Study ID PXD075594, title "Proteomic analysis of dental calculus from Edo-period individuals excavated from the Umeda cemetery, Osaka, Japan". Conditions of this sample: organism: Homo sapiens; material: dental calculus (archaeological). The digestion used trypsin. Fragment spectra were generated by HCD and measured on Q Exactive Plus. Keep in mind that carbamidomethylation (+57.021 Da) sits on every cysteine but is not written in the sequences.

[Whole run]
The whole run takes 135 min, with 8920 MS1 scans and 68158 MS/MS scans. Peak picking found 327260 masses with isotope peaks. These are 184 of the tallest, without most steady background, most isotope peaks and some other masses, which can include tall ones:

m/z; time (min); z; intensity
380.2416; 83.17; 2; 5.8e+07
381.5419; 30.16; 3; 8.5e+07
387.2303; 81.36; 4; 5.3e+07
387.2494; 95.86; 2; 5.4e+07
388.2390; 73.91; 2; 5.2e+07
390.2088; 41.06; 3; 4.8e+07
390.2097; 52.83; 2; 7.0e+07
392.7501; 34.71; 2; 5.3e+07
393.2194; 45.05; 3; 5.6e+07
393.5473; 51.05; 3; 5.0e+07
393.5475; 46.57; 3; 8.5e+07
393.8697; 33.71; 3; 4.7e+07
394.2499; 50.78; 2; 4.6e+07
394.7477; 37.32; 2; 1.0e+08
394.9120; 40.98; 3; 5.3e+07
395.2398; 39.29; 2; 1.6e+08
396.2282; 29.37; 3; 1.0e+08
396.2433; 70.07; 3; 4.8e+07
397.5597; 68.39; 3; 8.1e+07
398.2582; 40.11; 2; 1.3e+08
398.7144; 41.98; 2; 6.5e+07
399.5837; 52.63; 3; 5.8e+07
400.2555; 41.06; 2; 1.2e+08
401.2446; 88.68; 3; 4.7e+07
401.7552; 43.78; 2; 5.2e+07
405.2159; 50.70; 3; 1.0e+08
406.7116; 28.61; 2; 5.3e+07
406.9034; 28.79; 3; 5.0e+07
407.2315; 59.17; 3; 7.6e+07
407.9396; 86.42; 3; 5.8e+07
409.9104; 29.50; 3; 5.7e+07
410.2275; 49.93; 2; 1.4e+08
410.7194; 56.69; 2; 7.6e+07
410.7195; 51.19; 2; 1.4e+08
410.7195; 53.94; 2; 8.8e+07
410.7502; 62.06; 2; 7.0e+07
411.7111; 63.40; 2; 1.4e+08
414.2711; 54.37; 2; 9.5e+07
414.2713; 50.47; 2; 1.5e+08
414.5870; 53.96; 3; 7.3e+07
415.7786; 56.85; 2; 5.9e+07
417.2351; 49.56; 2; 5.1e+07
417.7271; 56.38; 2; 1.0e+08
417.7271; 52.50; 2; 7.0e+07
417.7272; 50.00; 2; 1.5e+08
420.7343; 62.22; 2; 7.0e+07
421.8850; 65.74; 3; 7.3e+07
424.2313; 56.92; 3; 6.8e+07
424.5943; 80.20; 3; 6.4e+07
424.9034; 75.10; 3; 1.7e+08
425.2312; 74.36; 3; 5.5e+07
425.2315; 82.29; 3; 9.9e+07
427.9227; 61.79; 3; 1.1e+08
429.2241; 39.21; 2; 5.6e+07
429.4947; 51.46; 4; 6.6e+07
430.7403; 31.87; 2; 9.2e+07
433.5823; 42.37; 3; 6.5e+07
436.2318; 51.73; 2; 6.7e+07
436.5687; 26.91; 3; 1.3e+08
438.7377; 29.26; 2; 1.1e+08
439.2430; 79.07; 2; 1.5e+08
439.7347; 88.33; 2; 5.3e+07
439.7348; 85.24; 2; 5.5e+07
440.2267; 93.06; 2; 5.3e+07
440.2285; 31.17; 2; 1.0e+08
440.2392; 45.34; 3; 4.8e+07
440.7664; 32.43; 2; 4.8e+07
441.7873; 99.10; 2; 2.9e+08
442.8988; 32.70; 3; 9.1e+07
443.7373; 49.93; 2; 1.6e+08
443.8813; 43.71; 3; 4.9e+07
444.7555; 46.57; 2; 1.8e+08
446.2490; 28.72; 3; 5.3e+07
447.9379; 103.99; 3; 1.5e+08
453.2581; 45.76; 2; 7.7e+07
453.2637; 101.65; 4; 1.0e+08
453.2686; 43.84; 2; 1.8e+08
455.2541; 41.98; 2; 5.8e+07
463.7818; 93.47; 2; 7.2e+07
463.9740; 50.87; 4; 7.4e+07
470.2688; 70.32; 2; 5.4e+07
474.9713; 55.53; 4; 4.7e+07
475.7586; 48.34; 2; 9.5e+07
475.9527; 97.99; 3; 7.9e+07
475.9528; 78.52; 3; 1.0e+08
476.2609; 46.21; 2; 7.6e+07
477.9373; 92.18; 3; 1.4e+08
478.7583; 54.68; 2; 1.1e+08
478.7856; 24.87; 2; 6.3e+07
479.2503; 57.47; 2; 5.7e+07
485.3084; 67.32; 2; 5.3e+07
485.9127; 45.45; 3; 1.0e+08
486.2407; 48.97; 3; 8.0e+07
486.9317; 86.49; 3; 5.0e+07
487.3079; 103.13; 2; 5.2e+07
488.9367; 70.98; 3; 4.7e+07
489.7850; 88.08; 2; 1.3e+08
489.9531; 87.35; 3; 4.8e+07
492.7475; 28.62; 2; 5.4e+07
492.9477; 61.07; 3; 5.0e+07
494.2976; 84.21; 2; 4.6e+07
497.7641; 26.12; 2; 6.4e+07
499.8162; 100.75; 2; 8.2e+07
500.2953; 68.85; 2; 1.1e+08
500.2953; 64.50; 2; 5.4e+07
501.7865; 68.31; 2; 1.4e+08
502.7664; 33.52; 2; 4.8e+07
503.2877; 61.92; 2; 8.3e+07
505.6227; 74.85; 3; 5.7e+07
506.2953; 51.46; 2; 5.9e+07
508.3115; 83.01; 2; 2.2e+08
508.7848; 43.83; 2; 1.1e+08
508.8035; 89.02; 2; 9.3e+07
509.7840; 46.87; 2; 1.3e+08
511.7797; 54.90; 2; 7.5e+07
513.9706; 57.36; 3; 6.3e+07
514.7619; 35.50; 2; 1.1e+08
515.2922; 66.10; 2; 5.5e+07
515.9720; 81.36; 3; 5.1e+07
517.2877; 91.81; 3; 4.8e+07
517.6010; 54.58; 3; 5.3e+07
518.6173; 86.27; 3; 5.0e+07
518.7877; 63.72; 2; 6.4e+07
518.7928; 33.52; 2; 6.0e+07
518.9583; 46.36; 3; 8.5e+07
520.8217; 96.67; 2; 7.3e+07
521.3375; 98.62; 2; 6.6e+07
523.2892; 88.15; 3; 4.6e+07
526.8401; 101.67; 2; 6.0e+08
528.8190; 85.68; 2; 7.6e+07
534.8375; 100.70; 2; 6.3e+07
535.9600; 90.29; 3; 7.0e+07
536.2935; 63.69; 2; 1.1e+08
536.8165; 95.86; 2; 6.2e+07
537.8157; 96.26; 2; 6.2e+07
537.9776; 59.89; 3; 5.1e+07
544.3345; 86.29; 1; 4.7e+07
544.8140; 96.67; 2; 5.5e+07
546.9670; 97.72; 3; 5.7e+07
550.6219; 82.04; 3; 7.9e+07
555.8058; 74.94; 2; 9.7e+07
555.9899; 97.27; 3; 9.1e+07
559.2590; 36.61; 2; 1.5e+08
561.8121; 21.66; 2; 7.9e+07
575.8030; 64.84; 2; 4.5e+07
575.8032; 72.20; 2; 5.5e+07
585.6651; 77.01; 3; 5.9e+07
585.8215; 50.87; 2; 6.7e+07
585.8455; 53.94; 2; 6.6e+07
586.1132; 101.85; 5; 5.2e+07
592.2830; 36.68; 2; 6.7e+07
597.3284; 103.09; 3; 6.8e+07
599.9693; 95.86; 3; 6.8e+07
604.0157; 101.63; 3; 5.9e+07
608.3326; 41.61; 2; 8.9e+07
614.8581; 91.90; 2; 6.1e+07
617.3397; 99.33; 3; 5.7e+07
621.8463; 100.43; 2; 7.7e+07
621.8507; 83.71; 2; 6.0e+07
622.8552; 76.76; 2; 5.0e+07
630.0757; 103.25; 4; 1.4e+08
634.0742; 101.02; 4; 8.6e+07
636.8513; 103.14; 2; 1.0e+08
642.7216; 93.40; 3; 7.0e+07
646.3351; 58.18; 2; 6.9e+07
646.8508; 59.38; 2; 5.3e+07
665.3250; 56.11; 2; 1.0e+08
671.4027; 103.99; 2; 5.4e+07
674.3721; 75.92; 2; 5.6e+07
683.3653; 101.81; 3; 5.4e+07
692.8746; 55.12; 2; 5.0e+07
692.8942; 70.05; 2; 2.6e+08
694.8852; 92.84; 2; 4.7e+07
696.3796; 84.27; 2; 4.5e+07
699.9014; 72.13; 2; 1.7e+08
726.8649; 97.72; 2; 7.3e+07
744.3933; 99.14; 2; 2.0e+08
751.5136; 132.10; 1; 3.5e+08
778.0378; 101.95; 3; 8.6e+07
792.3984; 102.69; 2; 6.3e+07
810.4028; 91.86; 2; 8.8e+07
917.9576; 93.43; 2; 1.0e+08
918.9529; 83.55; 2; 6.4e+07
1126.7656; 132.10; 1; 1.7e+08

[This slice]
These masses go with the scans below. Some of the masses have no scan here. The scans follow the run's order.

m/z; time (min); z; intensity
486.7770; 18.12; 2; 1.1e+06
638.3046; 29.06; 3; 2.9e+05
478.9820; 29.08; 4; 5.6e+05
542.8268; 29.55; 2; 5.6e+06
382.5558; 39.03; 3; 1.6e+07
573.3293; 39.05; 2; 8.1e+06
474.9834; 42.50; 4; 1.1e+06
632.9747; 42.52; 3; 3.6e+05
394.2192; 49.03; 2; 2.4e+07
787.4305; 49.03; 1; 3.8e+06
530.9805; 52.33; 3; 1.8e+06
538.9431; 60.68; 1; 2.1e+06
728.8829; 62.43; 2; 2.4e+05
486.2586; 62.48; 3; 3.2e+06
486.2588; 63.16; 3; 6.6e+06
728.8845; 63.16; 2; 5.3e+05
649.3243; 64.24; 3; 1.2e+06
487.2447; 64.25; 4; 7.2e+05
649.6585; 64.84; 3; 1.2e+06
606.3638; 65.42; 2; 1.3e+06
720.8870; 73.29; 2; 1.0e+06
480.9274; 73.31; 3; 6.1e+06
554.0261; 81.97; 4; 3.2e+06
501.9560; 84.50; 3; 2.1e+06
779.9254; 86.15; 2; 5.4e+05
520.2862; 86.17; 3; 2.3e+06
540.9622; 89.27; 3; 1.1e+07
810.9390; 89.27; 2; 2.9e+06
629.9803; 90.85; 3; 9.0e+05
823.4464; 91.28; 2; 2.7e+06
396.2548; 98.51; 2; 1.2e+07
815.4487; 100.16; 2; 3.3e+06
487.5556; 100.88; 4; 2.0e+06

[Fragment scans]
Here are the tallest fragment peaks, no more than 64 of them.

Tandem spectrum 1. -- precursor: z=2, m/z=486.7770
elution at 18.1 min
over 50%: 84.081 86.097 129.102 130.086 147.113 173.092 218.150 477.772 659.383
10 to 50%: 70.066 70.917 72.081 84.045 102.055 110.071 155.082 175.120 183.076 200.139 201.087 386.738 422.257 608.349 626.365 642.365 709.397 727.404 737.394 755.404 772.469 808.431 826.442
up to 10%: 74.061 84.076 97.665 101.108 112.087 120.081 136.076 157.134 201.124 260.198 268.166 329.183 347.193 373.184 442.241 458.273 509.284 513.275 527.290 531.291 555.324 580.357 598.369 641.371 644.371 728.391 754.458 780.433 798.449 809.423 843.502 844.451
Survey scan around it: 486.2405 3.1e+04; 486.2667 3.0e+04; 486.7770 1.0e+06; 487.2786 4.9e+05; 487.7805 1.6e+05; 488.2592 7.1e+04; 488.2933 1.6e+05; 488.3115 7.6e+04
Best candidate: EAIGRVEAK, high, 99%
Peak annotations:
72.081	Imm-V
84.045	Imm-E-H2O
84.081	Imm-K-NH3
86.097	Imm-L/I
101.108	Imm-K
102.055	a(1)
112.087	Imm-R-NH3
129.102	y(1)-H2O
130.086	y(1)-NH3
147.113	y(1)
173.092	a(2)
183.076	b(2)-H2O
200.139	y(2)-H2O
201.087	b(2)
201.124	y(2)-NH3
218.150	y(2)
329.183	y(3)-H2O
347.193	y(3)
386.738	y(7)(2+)
422.257	y(8)(2+)
442.241	int. GRVE
477.772	precursor-H2O(2+)
509.284	b(5)-H2O
527.290	b(5)
598.369	a(6)
608.349	b(6)-H2O
626.365	b(6)
641.371	y(6)-H2O
659.383	y(6)
737.394	b(7)-H2O
754.458	y(7)-H2O
755.404	b(7)
772.469	y(7)
798.449	a(8)
808.431	b(8)-H2O
809.423	b(8)-NH3
826.442	b(8)
843.502	y(8)

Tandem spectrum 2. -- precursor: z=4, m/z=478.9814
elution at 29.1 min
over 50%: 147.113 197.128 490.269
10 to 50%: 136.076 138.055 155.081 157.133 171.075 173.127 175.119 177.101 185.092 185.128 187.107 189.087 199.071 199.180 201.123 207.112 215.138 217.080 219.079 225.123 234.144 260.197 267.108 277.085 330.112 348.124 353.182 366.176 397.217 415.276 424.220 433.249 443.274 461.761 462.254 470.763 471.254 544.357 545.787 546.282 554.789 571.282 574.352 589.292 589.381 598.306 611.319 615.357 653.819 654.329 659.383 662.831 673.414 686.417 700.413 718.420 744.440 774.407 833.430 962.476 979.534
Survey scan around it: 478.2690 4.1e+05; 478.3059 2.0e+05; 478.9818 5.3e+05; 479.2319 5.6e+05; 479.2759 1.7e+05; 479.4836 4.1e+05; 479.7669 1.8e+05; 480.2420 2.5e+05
Best candidate: ELQAM[Oxidation]ESEGGFEGRTKK, high, 99%
Peak annotations:
147.113	y(1)
189.087	int. ES-CO
197.128	y(5)(3+)
199.071	int. ES-H2O
215.138	a(2)
217.080	int. ES
219.079	int. AM[Oxidation]
225.123	b(2)-H2O
277.085	int. M[Oxidation]E
330.112	int. AM[Oxidation]E-H2O
348.124	int. AM[Oxidation]E
353.182	b(3)-H2O
424.220	b(4)-H2O
433.249	y(7)(2+)
443.274	int. GRTK
461.761	y(8)(2+)
490.269	y(9)(2+)
545.787	y(10)-H2O(2+)
546.282	y(10)-NH3(2+)
554.789	y(10)(2+)
589.292	y(11)-H2O(2+)
589.381	y(5)
598.306	y(11)(2+)
653.819	y(12)-H2O(2+)
662.831	y(12)(2+)
700.413	y(6)-H2O
718.420	y(6)
979.534	y(9)

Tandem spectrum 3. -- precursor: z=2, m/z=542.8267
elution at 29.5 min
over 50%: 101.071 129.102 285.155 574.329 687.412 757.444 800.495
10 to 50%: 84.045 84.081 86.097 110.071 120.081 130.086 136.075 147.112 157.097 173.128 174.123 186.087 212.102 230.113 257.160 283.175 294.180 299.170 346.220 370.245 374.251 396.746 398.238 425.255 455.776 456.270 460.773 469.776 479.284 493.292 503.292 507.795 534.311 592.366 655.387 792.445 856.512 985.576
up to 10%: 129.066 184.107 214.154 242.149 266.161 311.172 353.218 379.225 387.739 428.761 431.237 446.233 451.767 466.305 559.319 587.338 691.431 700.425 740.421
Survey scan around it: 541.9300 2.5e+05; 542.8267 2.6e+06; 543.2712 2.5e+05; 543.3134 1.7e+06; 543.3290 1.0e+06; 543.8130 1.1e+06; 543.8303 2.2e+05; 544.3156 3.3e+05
Best candidate: VGQLIAERAK, high, 99%
Peak annotations:
84.045	Imm-E-H2O
84.081	Imm-K-NH3
86.097	Imm-L/I
101.071	Imm-Q
129.102	a(2)
130.086	y(1)-NH3
147.112	y(1)
157.097	b(2)
186.087	int. GQ
214.154	int. QL-CO
242.149	int. QL
257.160	a(3)
285.155	b(3)
299.170	int. GQL
370.245	a(4)
374.251	y(3)
398.238	b(4)
455.776	y(8)-H2O(2+)
456.270	y(8)-NH3(2+)
469.776	b(9)(2+)
493.292	y(9)(2+)
503.292	y(4)
534.311	precursor-NH3(2+)
574.329	y(5)
687.412	y(6)
800.495	y(7)
985.576	y(9)

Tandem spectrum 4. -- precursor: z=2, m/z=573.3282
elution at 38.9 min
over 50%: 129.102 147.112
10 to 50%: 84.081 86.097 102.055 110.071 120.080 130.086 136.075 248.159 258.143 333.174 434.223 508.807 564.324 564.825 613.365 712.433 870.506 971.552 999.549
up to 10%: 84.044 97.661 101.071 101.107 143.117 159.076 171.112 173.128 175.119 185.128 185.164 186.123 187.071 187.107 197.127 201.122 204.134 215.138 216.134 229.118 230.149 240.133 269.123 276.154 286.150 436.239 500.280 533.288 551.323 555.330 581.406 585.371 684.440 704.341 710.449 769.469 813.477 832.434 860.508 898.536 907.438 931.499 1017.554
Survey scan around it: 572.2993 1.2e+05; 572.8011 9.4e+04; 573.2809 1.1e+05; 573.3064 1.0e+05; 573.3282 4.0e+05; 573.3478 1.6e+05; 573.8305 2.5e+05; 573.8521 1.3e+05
Best candidate: ERLTIVTGEK, high, 99%
Peak annotations:
84.044	Imm-E-H2O
84.081	Imm-K-NH3
86.097	Imm-L/I
101.107	Imm-K
102.055	a(1)
129.102	y(1)-H2O
130.086	y(1)-NH3
147.112	y(1)
159.076	int. TG
173.128	int. VT-CO
187.071	int. GE
197.127	int. LT-H2O
201.122	int. VT
215.138	int. LT
258.143	y(2)-H2O
269.123	b(2)-NH3
276.154	y(2)
286.150	b(2)
333.174	y(3)
434.223	y(4)
500.280	b(4)
508.807	y(9)(2+)
533.288	y(5)
564.324	precursor-H2O(2+)
564.825	precursor-H2O(2+) isotope
585.371	a(5)
613.365	b(5)
684.440	a(6)
712.433	b(6)
813.477	b(7)
860.508	y(8)
870.506	b(8)
971.552	a(9)
999.549	b(9)

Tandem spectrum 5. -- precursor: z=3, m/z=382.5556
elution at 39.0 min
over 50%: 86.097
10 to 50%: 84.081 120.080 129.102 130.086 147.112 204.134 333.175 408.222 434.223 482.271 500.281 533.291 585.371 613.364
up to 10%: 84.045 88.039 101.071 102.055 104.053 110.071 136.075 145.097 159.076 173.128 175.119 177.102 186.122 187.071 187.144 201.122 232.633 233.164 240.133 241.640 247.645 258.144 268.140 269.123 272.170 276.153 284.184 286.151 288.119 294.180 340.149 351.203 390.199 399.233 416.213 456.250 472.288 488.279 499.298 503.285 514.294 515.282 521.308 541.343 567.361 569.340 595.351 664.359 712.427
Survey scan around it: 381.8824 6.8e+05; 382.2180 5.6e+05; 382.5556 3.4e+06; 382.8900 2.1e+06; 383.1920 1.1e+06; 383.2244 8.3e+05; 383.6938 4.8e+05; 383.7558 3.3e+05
Same neutral mass as scan 4, in a different charge state and at about the same time. Shared peaks include scan 4's b(4), b(5), b(6), y(1), y(2), y(3), y(4) and y(5).
Best candidate: ERLTIVTGEK, high, 99%
Peak annotations:
84.045	Imm-E-H2O
84.081	Imm-K-NH3
86.097	Imm-L/I
102.055	a(1)
129.102	y(1)-H2O
130.086	y(1)-NH3
147.112	y(1)
159.076	int. TG
173.128	int. VT-CO
187.071	int. GE
201.122	int. VT
241.640	b(4)-H2O(2+)
258.144	y(2)-H2O
268.140	b(2)-H2O
269.123	b(2)-NH3
276.153	y(2)
286.151	b(2)
288.119	int. TGE
333.175	y(3)
399.233	b(3)
416.213	y(4)-H2O
434.223	y(4)
472.288	a(4)
482.271	b(4)-H2O
500.281	b(4)
515.282	y(5)-H2O
533.291	y(5)
585.371	a(5)
595.351	b(5)-H2O
613.364	b(5)
712.427	b(6)

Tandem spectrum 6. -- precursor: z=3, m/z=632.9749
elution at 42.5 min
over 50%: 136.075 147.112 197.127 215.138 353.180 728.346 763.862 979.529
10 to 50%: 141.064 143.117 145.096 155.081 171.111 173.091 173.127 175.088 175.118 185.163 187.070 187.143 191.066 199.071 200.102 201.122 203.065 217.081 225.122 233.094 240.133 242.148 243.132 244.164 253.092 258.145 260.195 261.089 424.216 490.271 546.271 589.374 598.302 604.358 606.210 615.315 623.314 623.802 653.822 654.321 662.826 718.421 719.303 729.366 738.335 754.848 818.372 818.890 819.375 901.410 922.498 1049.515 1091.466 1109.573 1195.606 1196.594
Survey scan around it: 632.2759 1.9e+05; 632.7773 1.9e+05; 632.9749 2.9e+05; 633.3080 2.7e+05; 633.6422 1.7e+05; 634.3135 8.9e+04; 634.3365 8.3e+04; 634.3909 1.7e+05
Against scan 2, this peptide measures about 15.99 Da lighter. Recurring here: scan 2's y(1), y(5), y(6), y(9), y(9)(2+), y(11)(2+) and y(12)(2+).
Best candidate: ELQAMESEGGFEGRTKK, high, 99%
Peak annotations:
147.112	y(1)
187.070	int. EG
199.071	int. ES-H2O
200.102	int. QA
215.138	a(2)
217.081	int. ES
225.122	b(2)-H2O
233.094	int. ME-CO
242.148	int. LQ
243.132	b(2)
261.089	int. ME
353.180	b(3)-H2O
424.216	b(4)-H2O
490.271	y(9)(2+)
546.271	y(10)-NH3(2+)
589.374	y(5)
598.302	y(11)(2+)
653.822	y(12)-H2O(2+)
654.321	y(12)-NH3(2+)
662.826	y(12)(2+)
718.421	y(6)
728.346	y(13)(2+)
754.848	y(14)-H2O(2+)
763.862	y(14)(2+)
818.890	y(15)-H2O(2+)
819.375	y(15)-NH3(2+)
922.498	y(8)
979.529	y(9)
1195.606	y(11)

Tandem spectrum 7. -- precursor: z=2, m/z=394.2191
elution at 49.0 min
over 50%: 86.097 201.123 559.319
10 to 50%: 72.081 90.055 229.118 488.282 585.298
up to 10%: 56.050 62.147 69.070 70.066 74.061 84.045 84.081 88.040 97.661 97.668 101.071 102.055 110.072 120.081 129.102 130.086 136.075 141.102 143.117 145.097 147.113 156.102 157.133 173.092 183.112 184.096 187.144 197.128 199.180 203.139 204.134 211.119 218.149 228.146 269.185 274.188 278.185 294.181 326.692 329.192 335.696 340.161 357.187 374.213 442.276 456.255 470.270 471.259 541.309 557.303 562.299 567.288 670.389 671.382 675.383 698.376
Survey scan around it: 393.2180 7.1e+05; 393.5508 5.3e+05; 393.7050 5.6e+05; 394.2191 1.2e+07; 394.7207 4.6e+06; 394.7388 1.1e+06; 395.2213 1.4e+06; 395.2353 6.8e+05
Best candidate: DLARELA, fairly high, 95%
Peak annotations:
84.045	Imm-E-H2O
86.097	Imm-L/I
88.040	a(1)
90.055	y(1)
102.055	Imm-E
201.123	a(2)
203.139	y(2)
228.146	int. AR
229.118	b(2)
357.187	int. ARE
456.255	b(4)
470.270	y(4)-H2O
471.259	y(4)-NH3
488.282	y(4)
541.309	y(5)-H2O
557.303	a(5)
559.319	y(5)
567.288	b(5)-H2O
585.298	b(5)
670.389	a(6)
698.376	b(6)

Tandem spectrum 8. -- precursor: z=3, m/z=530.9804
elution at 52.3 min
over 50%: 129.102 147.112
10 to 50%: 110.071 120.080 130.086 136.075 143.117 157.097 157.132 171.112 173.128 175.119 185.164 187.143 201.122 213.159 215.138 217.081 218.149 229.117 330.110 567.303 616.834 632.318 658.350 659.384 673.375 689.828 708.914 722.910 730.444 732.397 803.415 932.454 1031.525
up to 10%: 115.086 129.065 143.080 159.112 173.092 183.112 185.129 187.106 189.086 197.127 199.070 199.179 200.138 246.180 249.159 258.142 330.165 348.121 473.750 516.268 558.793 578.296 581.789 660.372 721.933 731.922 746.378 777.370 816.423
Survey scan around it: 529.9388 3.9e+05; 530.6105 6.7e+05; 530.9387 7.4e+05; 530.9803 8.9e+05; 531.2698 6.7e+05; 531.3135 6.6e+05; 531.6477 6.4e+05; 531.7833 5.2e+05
Best candidate: none found

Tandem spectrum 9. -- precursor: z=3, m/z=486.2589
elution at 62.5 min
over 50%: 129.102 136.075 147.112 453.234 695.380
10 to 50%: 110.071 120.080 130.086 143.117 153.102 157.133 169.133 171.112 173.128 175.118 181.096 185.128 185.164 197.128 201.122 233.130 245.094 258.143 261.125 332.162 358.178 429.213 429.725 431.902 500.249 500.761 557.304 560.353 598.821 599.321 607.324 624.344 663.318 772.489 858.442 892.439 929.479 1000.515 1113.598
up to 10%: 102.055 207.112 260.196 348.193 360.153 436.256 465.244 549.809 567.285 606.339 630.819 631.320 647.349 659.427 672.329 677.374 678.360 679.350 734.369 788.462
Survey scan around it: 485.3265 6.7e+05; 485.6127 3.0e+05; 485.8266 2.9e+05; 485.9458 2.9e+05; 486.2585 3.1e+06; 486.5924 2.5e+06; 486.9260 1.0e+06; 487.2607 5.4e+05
Best candidate: VPM[Oxidation]LAAYAYRASK, high, 99%
Peak annotations:
129.102	y(1)-H2O
130.086	y(1)-NH3
136.075	Imm-Y
147.112	y(1)
157.133	int. LA-CO
169.133	a(2)
185.128	int. LA
197.128	b(2)
233.130	int. M[Oxidation]L-CO
245.094	int. PM[Oxidation]
261.125	int. M[Oxidation]L
332.162	int. M[Oxidation]LA
348.193	y(6)(2+)
358.178	int. PM[Oxidation]L
429.213	int. PM[Oxidation]LA
429.725	y(7)(2+)
453.234	y(12)(3+)
465.244	y(8)(2+)
500.249	int. PM[Oxidation]LAA
500.761	y(9)(2+)
557.304	y(10)(2+)
598.821	y(11)-CH4SO(2+)
599.321	b(6)
606.339	y(5)-H2O
624.344	y(5)
630.819	y(11)(2+)
631.320	y(11)(2+) isotope
647.349	y(12)-CH4SO(2+)
663.318	int. PM[Oxidation]LAAY
677.374	y(6)-H2O
678.360	y(6)-NH3
679.350	y(12)(2+)
695.380	y(6)
858.442	y(7)
929.479	y(8)
1000.515	y(9)
1113.598	y(10)

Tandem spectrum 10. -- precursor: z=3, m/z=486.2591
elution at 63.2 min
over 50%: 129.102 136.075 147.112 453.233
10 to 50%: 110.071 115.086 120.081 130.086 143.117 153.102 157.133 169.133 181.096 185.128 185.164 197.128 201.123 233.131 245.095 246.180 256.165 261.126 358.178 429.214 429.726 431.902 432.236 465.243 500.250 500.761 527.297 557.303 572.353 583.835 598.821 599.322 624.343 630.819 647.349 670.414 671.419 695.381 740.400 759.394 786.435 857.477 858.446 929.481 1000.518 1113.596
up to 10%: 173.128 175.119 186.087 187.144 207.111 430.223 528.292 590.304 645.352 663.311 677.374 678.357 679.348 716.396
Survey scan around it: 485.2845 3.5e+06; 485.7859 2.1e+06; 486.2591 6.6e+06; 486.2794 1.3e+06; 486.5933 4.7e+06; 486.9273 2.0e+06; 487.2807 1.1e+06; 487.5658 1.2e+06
Same precursor as scan 9. The peaks in common include that scan's y(8)(2+), y(9), y(9)(2+), y(10), y(10)(2+), y(11)(2+), y(12)(2+) and y(12)(3+).
Best candidate: VPM[Oxidation]LAAYAYRASK, high, 99%
Peak annotations:
129.102	y(1)-H2O
130.086	y(1)-NH3
136.075	Imm-Y
147.112	y(1)
169.133	a(2)
197.128	b(2)
256.165	int. LAA
358.178	int. PM[Oxidation]L
429.214	int. PM[Oxidation]LA
429.726	y(7)(2+)
453.233	y(12)(3+)
465.243	y(8)(2+)
500.250	int. PM[Oxidation]LAA
500.761	y(9)(2+)
557.303	y(10)(2+)
598.821	y(11)-CH4SO(2+)
599.322	b(6)
624.343	y(5)
630.819	y(11)(2+)
647.349	y(12)-CH4SO(2+)
663.311	int. PM[Oxidation]LAAY
677.374	y(6)-H2O
678.357	y(6)-NH3
679.348	y(12)(2+)
695.381	y(6)
858.446	y(7)
929.481	y(8)
1000.518	y(9)
1113.596	y(10)

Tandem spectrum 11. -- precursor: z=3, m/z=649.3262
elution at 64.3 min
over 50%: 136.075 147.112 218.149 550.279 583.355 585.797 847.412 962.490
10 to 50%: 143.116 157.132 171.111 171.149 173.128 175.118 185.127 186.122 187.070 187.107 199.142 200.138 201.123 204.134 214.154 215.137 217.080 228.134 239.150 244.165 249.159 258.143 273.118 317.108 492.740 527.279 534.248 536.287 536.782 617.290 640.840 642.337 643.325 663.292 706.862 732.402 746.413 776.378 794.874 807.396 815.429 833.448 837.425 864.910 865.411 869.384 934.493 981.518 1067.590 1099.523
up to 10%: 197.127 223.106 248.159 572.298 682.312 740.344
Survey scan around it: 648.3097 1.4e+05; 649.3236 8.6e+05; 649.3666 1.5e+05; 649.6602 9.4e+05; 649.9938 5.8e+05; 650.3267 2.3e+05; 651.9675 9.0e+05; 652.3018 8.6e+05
Best candidate: VRVLDYSEHALESGGDAK, high, 99%
Peak annotations:
136.075	Imm-Y
147.112	y(1)
157.132	int. AL-CO
185.127	int. AL
187.070	int. DA
200.138	y(2)-H2O
201.123	y(2)-NH3
217.080	int. SE
218.149	y(2)
239.150	b(2)-NH3
317.108	int. SGGD
492.740	y(10)(2+)
534.248	y(6)
550.279	b(9)(2+)
583.355	b(5)
585.797	b(10)(2+)
642.337	b(11)(2+)
643.325	precursor-H2O(3+)
663.292	y(7)
682.312	y(13)(2+)
706.862	b(12)(2+)
746.413	b(6)
776.378	y(8)
807.396	b(15)(2+)
833.448	b(7)
847.412	y(9)
864.910	b(16)(2+)
865.411	b(16)(2+) isotope
934.493	a(8)
962.490	b(8)

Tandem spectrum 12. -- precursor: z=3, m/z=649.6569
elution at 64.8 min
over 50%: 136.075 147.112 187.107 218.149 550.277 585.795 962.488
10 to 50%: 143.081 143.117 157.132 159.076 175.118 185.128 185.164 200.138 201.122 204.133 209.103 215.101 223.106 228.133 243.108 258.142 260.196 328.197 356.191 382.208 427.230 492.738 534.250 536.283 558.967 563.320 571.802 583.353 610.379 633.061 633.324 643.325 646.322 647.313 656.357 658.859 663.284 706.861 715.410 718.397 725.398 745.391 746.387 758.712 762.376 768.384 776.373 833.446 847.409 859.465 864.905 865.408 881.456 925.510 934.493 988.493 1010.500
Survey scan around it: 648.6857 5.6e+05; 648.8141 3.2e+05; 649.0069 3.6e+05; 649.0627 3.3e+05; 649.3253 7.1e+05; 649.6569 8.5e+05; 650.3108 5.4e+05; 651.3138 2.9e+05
Best candidate: VRVLDYSEHALESGGDAK selected as M+1, high, 99%
Peak annotations:
136.075	Imm-Y
147.112	y(1)
157.132	int. AL-CO
185.128	int. AL
200.138	y(2)-H2O
201.122	y(2)-NH3
209.103	int. HA
218.149	y(2)
492.738	y(10)(2+)
534.250	y(6)
550.277	b(9)(2+)
583.353	b(5)
585.795	b(10)(2+)
663.284	y(7)
706.861	b(12)(2+)
776.373	y(8)
833.446	b(7)
847.409	y(9)
864.905	b(16)(2+)
865.408	b(16)(2+) isotope
934.493	a(8)
962.488	b(8)

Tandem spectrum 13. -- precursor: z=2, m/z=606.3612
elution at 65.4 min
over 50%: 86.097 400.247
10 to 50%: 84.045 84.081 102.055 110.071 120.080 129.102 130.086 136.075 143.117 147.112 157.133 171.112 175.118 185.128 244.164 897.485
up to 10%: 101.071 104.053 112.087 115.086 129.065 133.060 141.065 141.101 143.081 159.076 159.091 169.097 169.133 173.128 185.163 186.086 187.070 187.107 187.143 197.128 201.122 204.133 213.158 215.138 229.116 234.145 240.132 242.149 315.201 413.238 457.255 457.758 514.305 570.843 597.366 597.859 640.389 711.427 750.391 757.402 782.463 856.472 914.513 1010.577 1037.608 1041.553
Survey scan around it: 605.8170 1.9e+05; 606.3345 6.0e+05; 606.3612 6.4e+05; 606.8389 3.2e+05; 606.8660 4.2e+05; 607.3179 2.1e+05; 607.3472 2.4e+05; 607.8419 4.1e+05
Best candidate: ALLDAAGVRVAR, medium, 65%
Peak annotations:
86.097	Imm-L/I
101.071	int. AG-CO
112.087	Imm-R-NH3
115.086	int. AA-CO
129.065	int. AG
143.081	int. AA
143.117	int. VA-CO
157.133	a(2)
159.076	int. DA-CO
171.112	int. VA
175.118	y(1)
185.128	b(2)
187.070	int. DA
201.122	int. LD-CO
229.116	int. LD
400.247	y(8)(2+)
413.238	b(4)
457.758	y(9)(2+)
514.305	y(10)(2+)
570.843	y(11)(2+)
640.389	y(6)-NH3
711.427	y(7)-NH3
782.463	y(8)-NH3
897.485	y(9)-NH3
914.513	y(9)
1010.577	y(10)-NH3
1037.608	b(11)

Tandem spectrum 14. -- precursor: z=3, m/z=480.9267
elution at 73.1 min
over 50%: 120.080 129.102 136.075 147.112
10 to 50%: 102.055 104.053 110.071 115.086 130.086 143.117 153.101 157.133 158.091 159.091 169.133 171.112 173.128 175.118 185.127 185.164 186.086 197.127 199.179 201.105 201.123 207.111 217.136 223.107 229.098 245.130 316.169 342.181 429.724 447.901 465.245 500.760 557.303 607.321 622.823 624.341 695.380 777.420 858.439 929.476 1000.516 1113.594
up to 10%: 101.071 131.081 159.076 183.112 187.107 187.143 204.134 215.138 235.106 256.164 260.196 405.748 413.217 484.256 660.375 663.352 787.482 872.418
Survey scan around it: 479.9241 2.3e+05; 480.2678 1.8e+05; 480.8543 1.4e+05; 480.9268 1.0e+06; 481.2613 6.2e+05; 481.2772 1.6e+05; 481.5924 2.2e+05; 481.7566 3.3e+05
Relative to scan 9, this peptide measures about 16.00 Da lighter. Recurring here: scan 9's y(7), y(7)(2+), y(8), y(8)(2+), y(9), y(9)(2+), y(10) and y(10)(2+). Shifted by that mass, divided by the ion's charge: scan 9's y(11)(2+) to 622.823, y(12)(3+) to 447.901.
Best candidate: VPMLAAYAYRASK, high, 99%
Peak annotations:
104.053	Imm-M
129.102	y(1)-H2O
130.086	y(1)-NH3
136.075	Imm-Y
147.112	y(1)
169.133	a(2)
197.127	b(2)
256.164	int. LAA
316.169	int. MLA
342.181	int. PML
413.217	int. PMLA
429.724	y(7)(2+)
447.901	y(12)(3+)
465.245	y(8)(2+)
484.256	int. PMLAA
500.760	y(9)(2+)
557.303	y(10)(2+)
607.321	y(5)-NH3
622.823	y(11)(2+)
624.341	y(5)
695.380	y(6)
858.439	y(7)
929.476	y(8)
1000.516	y(9)
1113.594	y(10)

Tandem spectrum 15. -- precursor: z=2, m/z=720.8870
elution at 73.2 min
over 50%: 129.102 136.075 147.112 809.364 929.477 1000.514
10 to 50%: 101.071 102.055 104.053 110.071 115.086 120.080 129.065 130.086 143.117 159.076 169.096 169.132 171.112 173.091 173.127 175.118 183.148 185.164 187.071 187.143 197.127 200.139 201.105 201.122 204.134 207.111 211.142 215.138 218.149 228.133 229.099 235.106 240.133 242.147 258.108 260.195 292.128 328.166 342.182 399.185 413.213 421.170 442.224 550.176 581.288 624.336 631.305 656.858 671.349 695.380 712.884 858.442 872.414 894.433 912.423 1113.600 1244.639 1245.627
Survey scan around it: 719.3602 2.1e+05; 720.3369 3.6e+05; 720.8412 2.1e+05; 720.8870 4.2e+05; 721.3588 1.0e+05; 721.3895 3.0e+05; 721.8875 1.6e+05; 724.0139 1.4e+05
Same neutral mass as scan 14, in a different charge state and at about the same time. Recurring here: that scan's b(2), y(1), y(5), y(6), y(7), y(8), y(9) and y(10).
Best candidate: VPMLAAYAYRASK, high, 98%
Peak annotations:
104.053	Imm-M
129.102	y(1)-H2O
130.086	y(1)-NH3
136.075	Imm-Y
147.112	y(1)
169.132	a(2)
197.127	b(2)
328.166	b(3)
342.182	int. PML
624.336	y(5)
671.349	y(12)(2+)
695.380	y(6)
858.442	y(7)
929.477	y(8)
1000.514	y(9)
1113.600	y(10)
1244.639	y(11)

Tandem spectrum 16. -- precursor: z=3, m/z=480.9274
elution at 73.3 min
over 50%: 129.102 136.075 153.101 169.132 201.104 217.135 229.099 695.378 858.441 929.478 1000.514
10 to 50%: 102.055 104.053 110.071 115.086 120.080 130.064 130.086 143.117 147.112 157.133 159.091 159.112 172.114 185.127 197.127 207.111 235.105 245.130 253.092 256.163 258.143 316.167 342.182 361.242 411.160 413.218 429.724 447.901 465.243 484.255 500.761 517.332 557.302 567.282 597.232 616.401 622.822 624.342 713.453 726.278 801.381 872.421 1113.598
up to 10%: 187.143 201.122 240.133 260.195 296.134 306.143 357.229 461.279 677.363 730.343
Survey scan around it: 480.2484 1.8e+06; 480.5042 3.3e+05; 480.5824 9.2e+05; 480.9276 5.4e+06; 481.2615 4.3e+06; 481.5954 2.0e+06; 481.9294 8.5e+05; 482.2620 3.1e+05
Same neutral mass as scan 15, at another charge and at about the same time. Recurring here: that scan's b(2), y(1), y(5), y(6), y(7), y(8), y(9) and y(10).
Best candidate: VPMLAAYAYRASK, high, 99%
Peak annotations:
104.053	Imm-M
129.102	y(1)-H2O
130.086	y(1)-NH3
136.075	Imm-Y
147.112	y(1)
157.133	int. LA-CO
169.132	a(2)
185.127	int. LA
197.127	b(2)
201.104	int. PM-CO
207.111	int. AY-CO
217.135	int. ML-CO
229.099	int. PM
235.105	int. AY
245.130	int. ML
256.163	int. LAA
306.143	int. AAY
316.167	int. MLA
342.182	int. PML
413.218	int. PMLA
429.724	y(7)(2+)
447.901	y(12)(3+)
461.279	y(4)
465.243	y(8)(2+)
484.255	int. PMLAA
500.761	y(9)(2+)
557.302	y(10)(2+)
622.822	y(11)(2+)
624.342	y(5)
677.363	y(6)-H2O
695.378	y(6)
858.441	y(7)
929.478	y(8)
1000.514	y(9)
1113.598	y(10)

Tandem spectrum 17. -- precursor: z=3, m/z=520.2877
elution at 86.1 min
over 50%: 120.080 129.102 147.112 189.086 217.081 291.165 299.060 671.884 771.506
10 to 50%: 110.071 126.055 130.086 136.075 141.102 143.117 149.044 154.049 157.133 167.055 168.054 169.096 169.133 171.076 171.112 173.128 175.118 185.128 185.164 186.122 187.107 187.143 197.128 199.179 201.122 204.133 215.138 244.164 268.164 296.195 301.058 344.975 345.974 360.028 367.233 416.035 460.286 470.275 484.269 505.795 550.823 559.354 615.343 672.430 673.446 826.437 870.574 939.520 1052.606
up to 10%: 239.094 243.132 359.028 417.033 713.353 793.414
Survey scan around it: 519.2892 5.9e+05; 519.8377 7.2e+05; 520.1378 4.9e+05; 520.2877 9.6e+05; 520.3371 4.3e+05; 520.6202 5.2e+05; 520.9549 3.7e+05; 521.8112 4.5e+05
Best candidate: SELEQIRADIISGK, fairly high, 90%
Peak annotations:
129.102	y(1)-H2O
130.086	y(1)-NH3
147.112	y(1)
186.122	y(2)-H2O
187.107	y(2)-NH3
189.086	a(2)
204.133	y(2)
217.081	b(2)
291.165	y(3)
550.823	y(10)(2+)
615.343	y(11)(2+)
671.884	y(12)(2+)

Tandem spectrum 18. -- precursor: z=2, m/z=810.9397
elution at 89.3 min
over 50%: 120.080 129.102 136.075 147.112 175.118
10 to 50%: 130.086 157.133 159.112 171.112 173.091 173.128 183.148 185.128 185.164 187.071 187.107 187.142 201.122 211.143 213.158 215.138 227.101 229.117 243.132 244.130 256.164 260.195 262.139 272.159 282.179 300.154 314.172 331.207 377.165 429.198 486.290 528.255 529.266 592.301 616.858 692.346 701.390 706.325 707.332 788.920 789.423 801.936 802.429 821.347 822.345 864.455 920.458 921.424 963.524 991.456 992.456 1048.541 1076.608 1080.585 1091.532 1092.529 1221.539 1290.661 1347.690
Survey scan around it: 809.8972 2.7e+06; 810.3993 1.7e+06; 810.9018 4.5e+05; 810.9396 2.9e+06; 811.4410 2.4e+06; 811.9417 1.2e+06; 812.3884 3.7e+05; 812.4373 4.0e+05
Best candidate: STAERIVYGALEGVR, high, 99%
Peak annotations:
136.075	Imm-Y
175.118	y(1)
300.154	int. LEG
314.172	int. ALE
331.207	y(3)
616.858	y(11)(2+)
701.390	y(7)
801.936	precursor-H2O(2+)
802.429	precursor-NH3(2+)
864.455	y(8)
963.524	y(9)
1048.541	b(10)
1076.608	y(10)
1290.661	b(12)
1347.690	b(13)

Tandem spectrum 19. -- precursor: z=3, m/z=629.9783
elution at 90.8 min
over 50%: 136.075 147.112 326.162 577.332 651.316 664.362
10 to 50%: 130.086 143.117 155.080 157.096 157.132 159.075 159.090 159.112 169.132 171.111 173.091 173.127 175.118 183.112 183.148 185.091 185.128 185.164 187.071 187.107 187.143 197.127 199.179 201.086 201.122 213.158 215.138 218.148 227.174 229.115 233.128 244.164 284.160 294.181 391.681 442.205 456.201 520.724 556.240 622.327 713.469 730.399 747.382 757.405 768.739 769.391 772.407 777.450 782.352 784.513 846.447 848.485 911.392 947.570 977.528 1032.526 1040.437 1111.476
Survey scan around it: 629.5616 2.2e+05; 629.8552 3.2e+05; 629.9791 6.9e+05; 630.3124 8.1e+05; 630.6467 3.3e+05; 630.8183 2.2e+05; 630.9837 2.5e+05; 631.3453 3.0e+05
Best candidate: HRLEDMEQ[Deamidated]ALSPSVFK, high, 99%
Peak annotations:
130.086	y(1)-NH3
147.112	y(1)
157.096	int. SP-CO
157.132	int. AL-CO
159.112	int. SV-CO
173.091	int. Q[Deamidated]A-CO
173.127	int. LS-CO
183.112	int. LS-H2O
185.091	int. SP
185.128	int. AL
187.107	int. SV
197.127	y(3)(2+)
201.086	int. Q[Deamidated]A
201.122	int. LS
284.160	int. PSV
294.181	y(2)
326.162	b(5)(2+)
391.681	b(6)(2+)
456.201	b(7)(2+)
520.724	b(8)(2+)
556.240	b(9)(2+)
577.332	y(5)
651.316	b(5)
664.362	y(6)
777.450	y(7)
782.352	b(6)
848.485	y(8)
911.392	b(7)
977.528	y(9)
1040.437	b(8)
1111.476	b(9)

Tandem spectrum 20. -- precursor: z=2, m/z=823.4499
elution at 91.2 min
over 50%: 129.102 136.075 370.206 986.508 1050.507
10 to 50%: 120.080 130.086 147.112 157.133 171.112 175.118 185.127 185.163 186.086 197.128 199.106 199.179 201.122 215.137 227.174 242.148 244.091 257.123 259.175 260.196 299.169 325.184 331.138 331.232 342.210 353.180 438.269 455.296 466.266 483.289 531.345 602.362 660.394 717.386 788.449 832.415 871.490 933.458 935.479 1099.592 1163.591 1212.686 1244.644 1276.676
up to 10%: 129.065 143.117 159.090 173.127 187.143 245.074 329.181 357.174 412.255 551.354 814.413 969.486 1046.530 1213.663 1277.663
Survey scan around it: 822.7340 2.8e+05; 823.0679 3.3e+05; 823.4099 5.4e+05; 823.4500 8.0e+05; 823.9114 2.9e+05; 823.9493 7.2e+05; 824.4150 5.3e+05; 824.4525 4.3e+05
Best candidate: LAGQLIDM[Oxidation]GAESIALK, fairly high, 90%
Peak annotations:
129.065	int. AG
129.102	y(1)-H2O
130.086	y(1)-NH3
147.112	y(1)
157.133	a(2)
173.127	int. SI-CO
185.127	b(2)
186.086	int. GQ
199.179	int. LI-CO
201.122	int. SI
227.174	int. LI
242.148	b(3)
257.123	int. AGQ
260.196	y(2)
299.169	int. GQL
331.232	y(3)
342.210	a(4)
353.180	b(4)-NH3
370.206	b(4)
412.255	int. GQLI
455.296	a(5)
466.266	b(5)-NH3
483.289	b(5)
531.345	y(5)
660.394	y(6)
788.449	y(8)
935.479	y(9)
986.508	y(10)-CH4SO
1050.507	y(10)
1099.592	y(11)-CH4SO
1163.591	y(11)
1276.676	y(12)

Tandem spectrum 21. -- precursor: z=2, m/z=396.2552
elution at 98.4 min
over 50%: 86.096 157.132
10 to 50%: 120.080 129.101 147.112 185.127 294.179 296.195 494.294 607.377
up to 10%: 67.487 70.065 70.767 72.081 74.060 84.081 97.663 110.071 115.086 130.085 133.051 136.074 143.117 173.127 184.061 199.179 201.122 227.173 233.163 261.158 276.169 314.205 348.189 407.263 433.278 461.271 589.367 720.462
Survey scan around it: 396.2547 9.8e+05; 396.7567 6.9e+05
Best candidate: ALLSLFK, fairly high, 95%
Peak annotations:
84.081	Imm-K-NH3
86.096	Imm-L/I
120.080	Imm-F
129.101	y(1)-H2O
130.085	y(1)-NH3
147.112	y(1)
157.132	a(2)
173.127	int. LS-CO
185.127	b(2)
199.179	int. LL-CO
201.122	int. LS
227.173	int. LL
233.163	int. LF-CO
261.158	int. LF
276.169	y(2)-H2O
294.179	y(2)
296.195	int. LLS-H2O
314.205	int. LLS
348.189	int. SLF
407.263	y(3)
461.271	int. LSLF
494.294	y(4)
589.367	y(5)-H2O
607.377	y(5)
720.462	y(6)

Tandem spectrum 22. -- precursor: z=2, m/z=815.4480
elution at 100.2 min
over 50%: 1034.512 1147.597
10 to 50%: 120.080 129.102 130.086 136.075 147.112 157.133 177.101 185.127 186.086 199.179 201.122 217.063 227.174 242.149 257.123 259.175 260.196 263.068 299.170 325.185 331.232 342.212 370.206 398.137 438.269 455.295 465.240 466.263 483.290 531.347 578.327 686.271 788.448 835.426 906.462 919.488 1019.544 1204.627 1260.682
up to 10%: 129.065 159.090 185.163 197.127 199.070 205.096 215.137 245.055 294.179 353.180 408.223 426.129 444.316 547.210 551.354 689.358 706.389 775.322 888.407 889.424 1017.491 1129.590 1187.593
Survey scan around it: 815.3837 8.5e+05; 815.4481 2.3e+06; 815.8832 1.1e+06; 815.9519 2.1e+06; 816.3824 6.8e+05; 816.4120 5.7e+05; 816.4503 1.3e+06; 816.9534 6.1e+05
Compared with scan 20, the neutral mass is about 16.00 Da lighter. The peaks in common include that scan's b(3), b(4), b(5), y(1), y(2), y(3), y(5) and y(8). Moved by the same mass: scan 20's y(9) to 919.488, y(10) to 1034.512, y(11) to 1147.597, y(12) to 1260.682.
Best candidate: LAGQLIDMGAESIALK, high, 99%
Peak annotations:
129.065	int. AG
129.102	y(1)-H2O
130.086	y(1)-NH3
147.112	y(1)
157.133	a(2)
185.127	b(2)
186.086	int. GQ
199.179	int. LI-CO
201.122	int. SI
227.174	int. LI
242.149	b(3)
257.123	int. AGQ
260.196	y(2)
299.170	int. GQL
331.232	y(3)
342.212	a(4)
353.180	b(4)-NH3
370.206	b(4)
444.316	y(4)
455.295	a(5)
466.263	b(5)-NH3
483.290	b(5)
531.347	y(5)
788.448	y(8)
919.488	y(9)
1017.491	y(10)-NH3
1034.512	y(10)
1129.590	y(11)-H2O
1147.597	y(11)
1260.682	y(12)

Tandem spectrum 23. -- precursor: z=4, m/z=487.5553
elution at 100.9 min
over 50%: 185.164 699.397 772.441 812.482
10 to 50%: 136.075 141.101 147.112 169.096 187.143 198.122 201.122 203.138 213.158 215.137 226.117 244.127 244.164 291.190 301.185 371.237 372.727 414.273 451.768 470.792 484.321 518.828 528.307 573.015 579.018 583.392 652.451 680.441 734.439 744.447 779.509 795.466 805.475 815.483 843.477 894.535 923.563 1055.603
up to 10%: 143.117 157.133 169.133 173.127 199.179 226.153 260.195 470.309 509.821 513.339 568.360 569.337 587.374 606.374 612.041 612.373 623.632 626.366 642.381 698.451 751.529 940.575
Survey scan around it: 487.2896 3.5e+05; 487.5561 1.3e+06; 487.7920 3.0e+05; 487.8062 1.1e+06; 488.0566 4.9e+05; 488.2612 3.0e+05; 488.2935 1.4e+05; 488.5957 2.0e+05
Best candidate: IVTLRIPVDKIGEVIGPK, medium, 65%; alternatively IVTIRIPVDKIGEVIGPK, very low, 35%
I/L variants: identical fragment masses.
Peak annotations for the first candidate:
147.112	y(1)
173.127	int. VT-CO
185.164	a(2)
187.143	int. TL-CO
201.122	int. VT
213.158	b(2)
215.137	int. TL
226.153	y(2)-H2O
244.127	int. DK
244.164	y(2)
301.185	y(3)
371.237	int. TLR
414.273	y(4)
470.309	int. VTLR
470.792	y(9)(2+)
484.321	int. TLRI
513.339	y(5)
528.307	y(10)(2+)
568.360	b(10)(2+)
579.018	y(16)(3+)
583.392	b(5)
612.041	y(17)(3+)
612.373	y(17)(3+) isotope
626.366	y(12)(2+)
642.381	y(6)
699.397	y(7)
795.466	y(8)-NH3
812.482	y(8)
940.575	y(9)
1055.603	y(10)

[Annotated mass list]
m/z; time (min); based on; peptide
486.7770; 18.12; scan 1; EAIGRVEAK
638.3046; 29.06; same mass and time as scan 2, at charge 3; ELQAM[Oxidation]ESEGGFEGRTKK
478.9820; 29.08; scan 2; ELQAM[Oxidation]ESEGGFEGRTKK
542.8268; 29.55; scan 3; VGQLIAERAK
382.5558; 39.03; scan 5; ERLTIVTGEK
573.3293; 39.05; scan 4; ERLTIVTGEK
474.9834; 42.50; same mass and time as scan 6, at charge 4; ELQAMESEGGFEGRTKK
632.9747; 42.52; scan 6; ELQAMESEGGFEGRTKK
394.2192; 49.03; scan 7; DLARELA
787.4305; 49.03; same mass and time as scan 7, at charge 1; DLARELA
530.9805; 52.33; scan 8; not assigned
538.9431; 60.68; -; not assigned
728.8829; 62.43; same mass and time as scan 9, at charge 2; VPM[Oxidation]LAAYAYRASK
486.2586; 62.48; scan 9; VPM[Oxidation]LAAYAYRASK
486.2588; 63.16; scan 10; VPM[Oxidation]LAAYAYRASK
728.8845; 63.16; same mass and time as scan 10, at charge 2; VPM[Oxidation]LAAYAYRASK
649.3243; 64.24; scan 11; VRVLDYSEHALESGGDAK
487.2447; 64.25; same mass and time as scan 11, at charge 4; VRVLDYSEHALESGGDAK
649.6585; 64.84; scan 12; VRVLDYSEHALESGGDAK selected as M+1
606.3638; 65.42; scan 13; ALLDAAGVRVAR (uncertain)
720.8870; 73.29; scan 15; VPMLAAYAYRASK
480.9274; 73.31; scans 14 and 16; VPMLAAYAYRASK
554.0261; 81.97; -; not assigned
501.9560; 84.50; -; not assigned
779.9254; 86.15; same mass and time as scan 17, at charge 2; SELEQIRADIISGK
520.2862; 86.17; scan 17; SELEQIRADIISGK
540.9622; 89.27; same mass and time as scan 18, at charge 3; STAERIVYGALEGVR
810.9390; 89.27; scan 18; STAERIVYGALEGVR
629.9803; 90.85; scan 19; HRLEDMEQ[Deamidated]ALSPSVFK
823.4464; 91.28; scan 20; LAGQLIDM[Oxidation]GAESIALK
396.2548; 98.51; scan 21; ALLSLFK
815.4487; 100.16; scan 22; LAGQLIDMGAESIALK
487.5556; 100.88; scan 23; IVTLRIPVDKIGEVIGPK (I or L uncertain)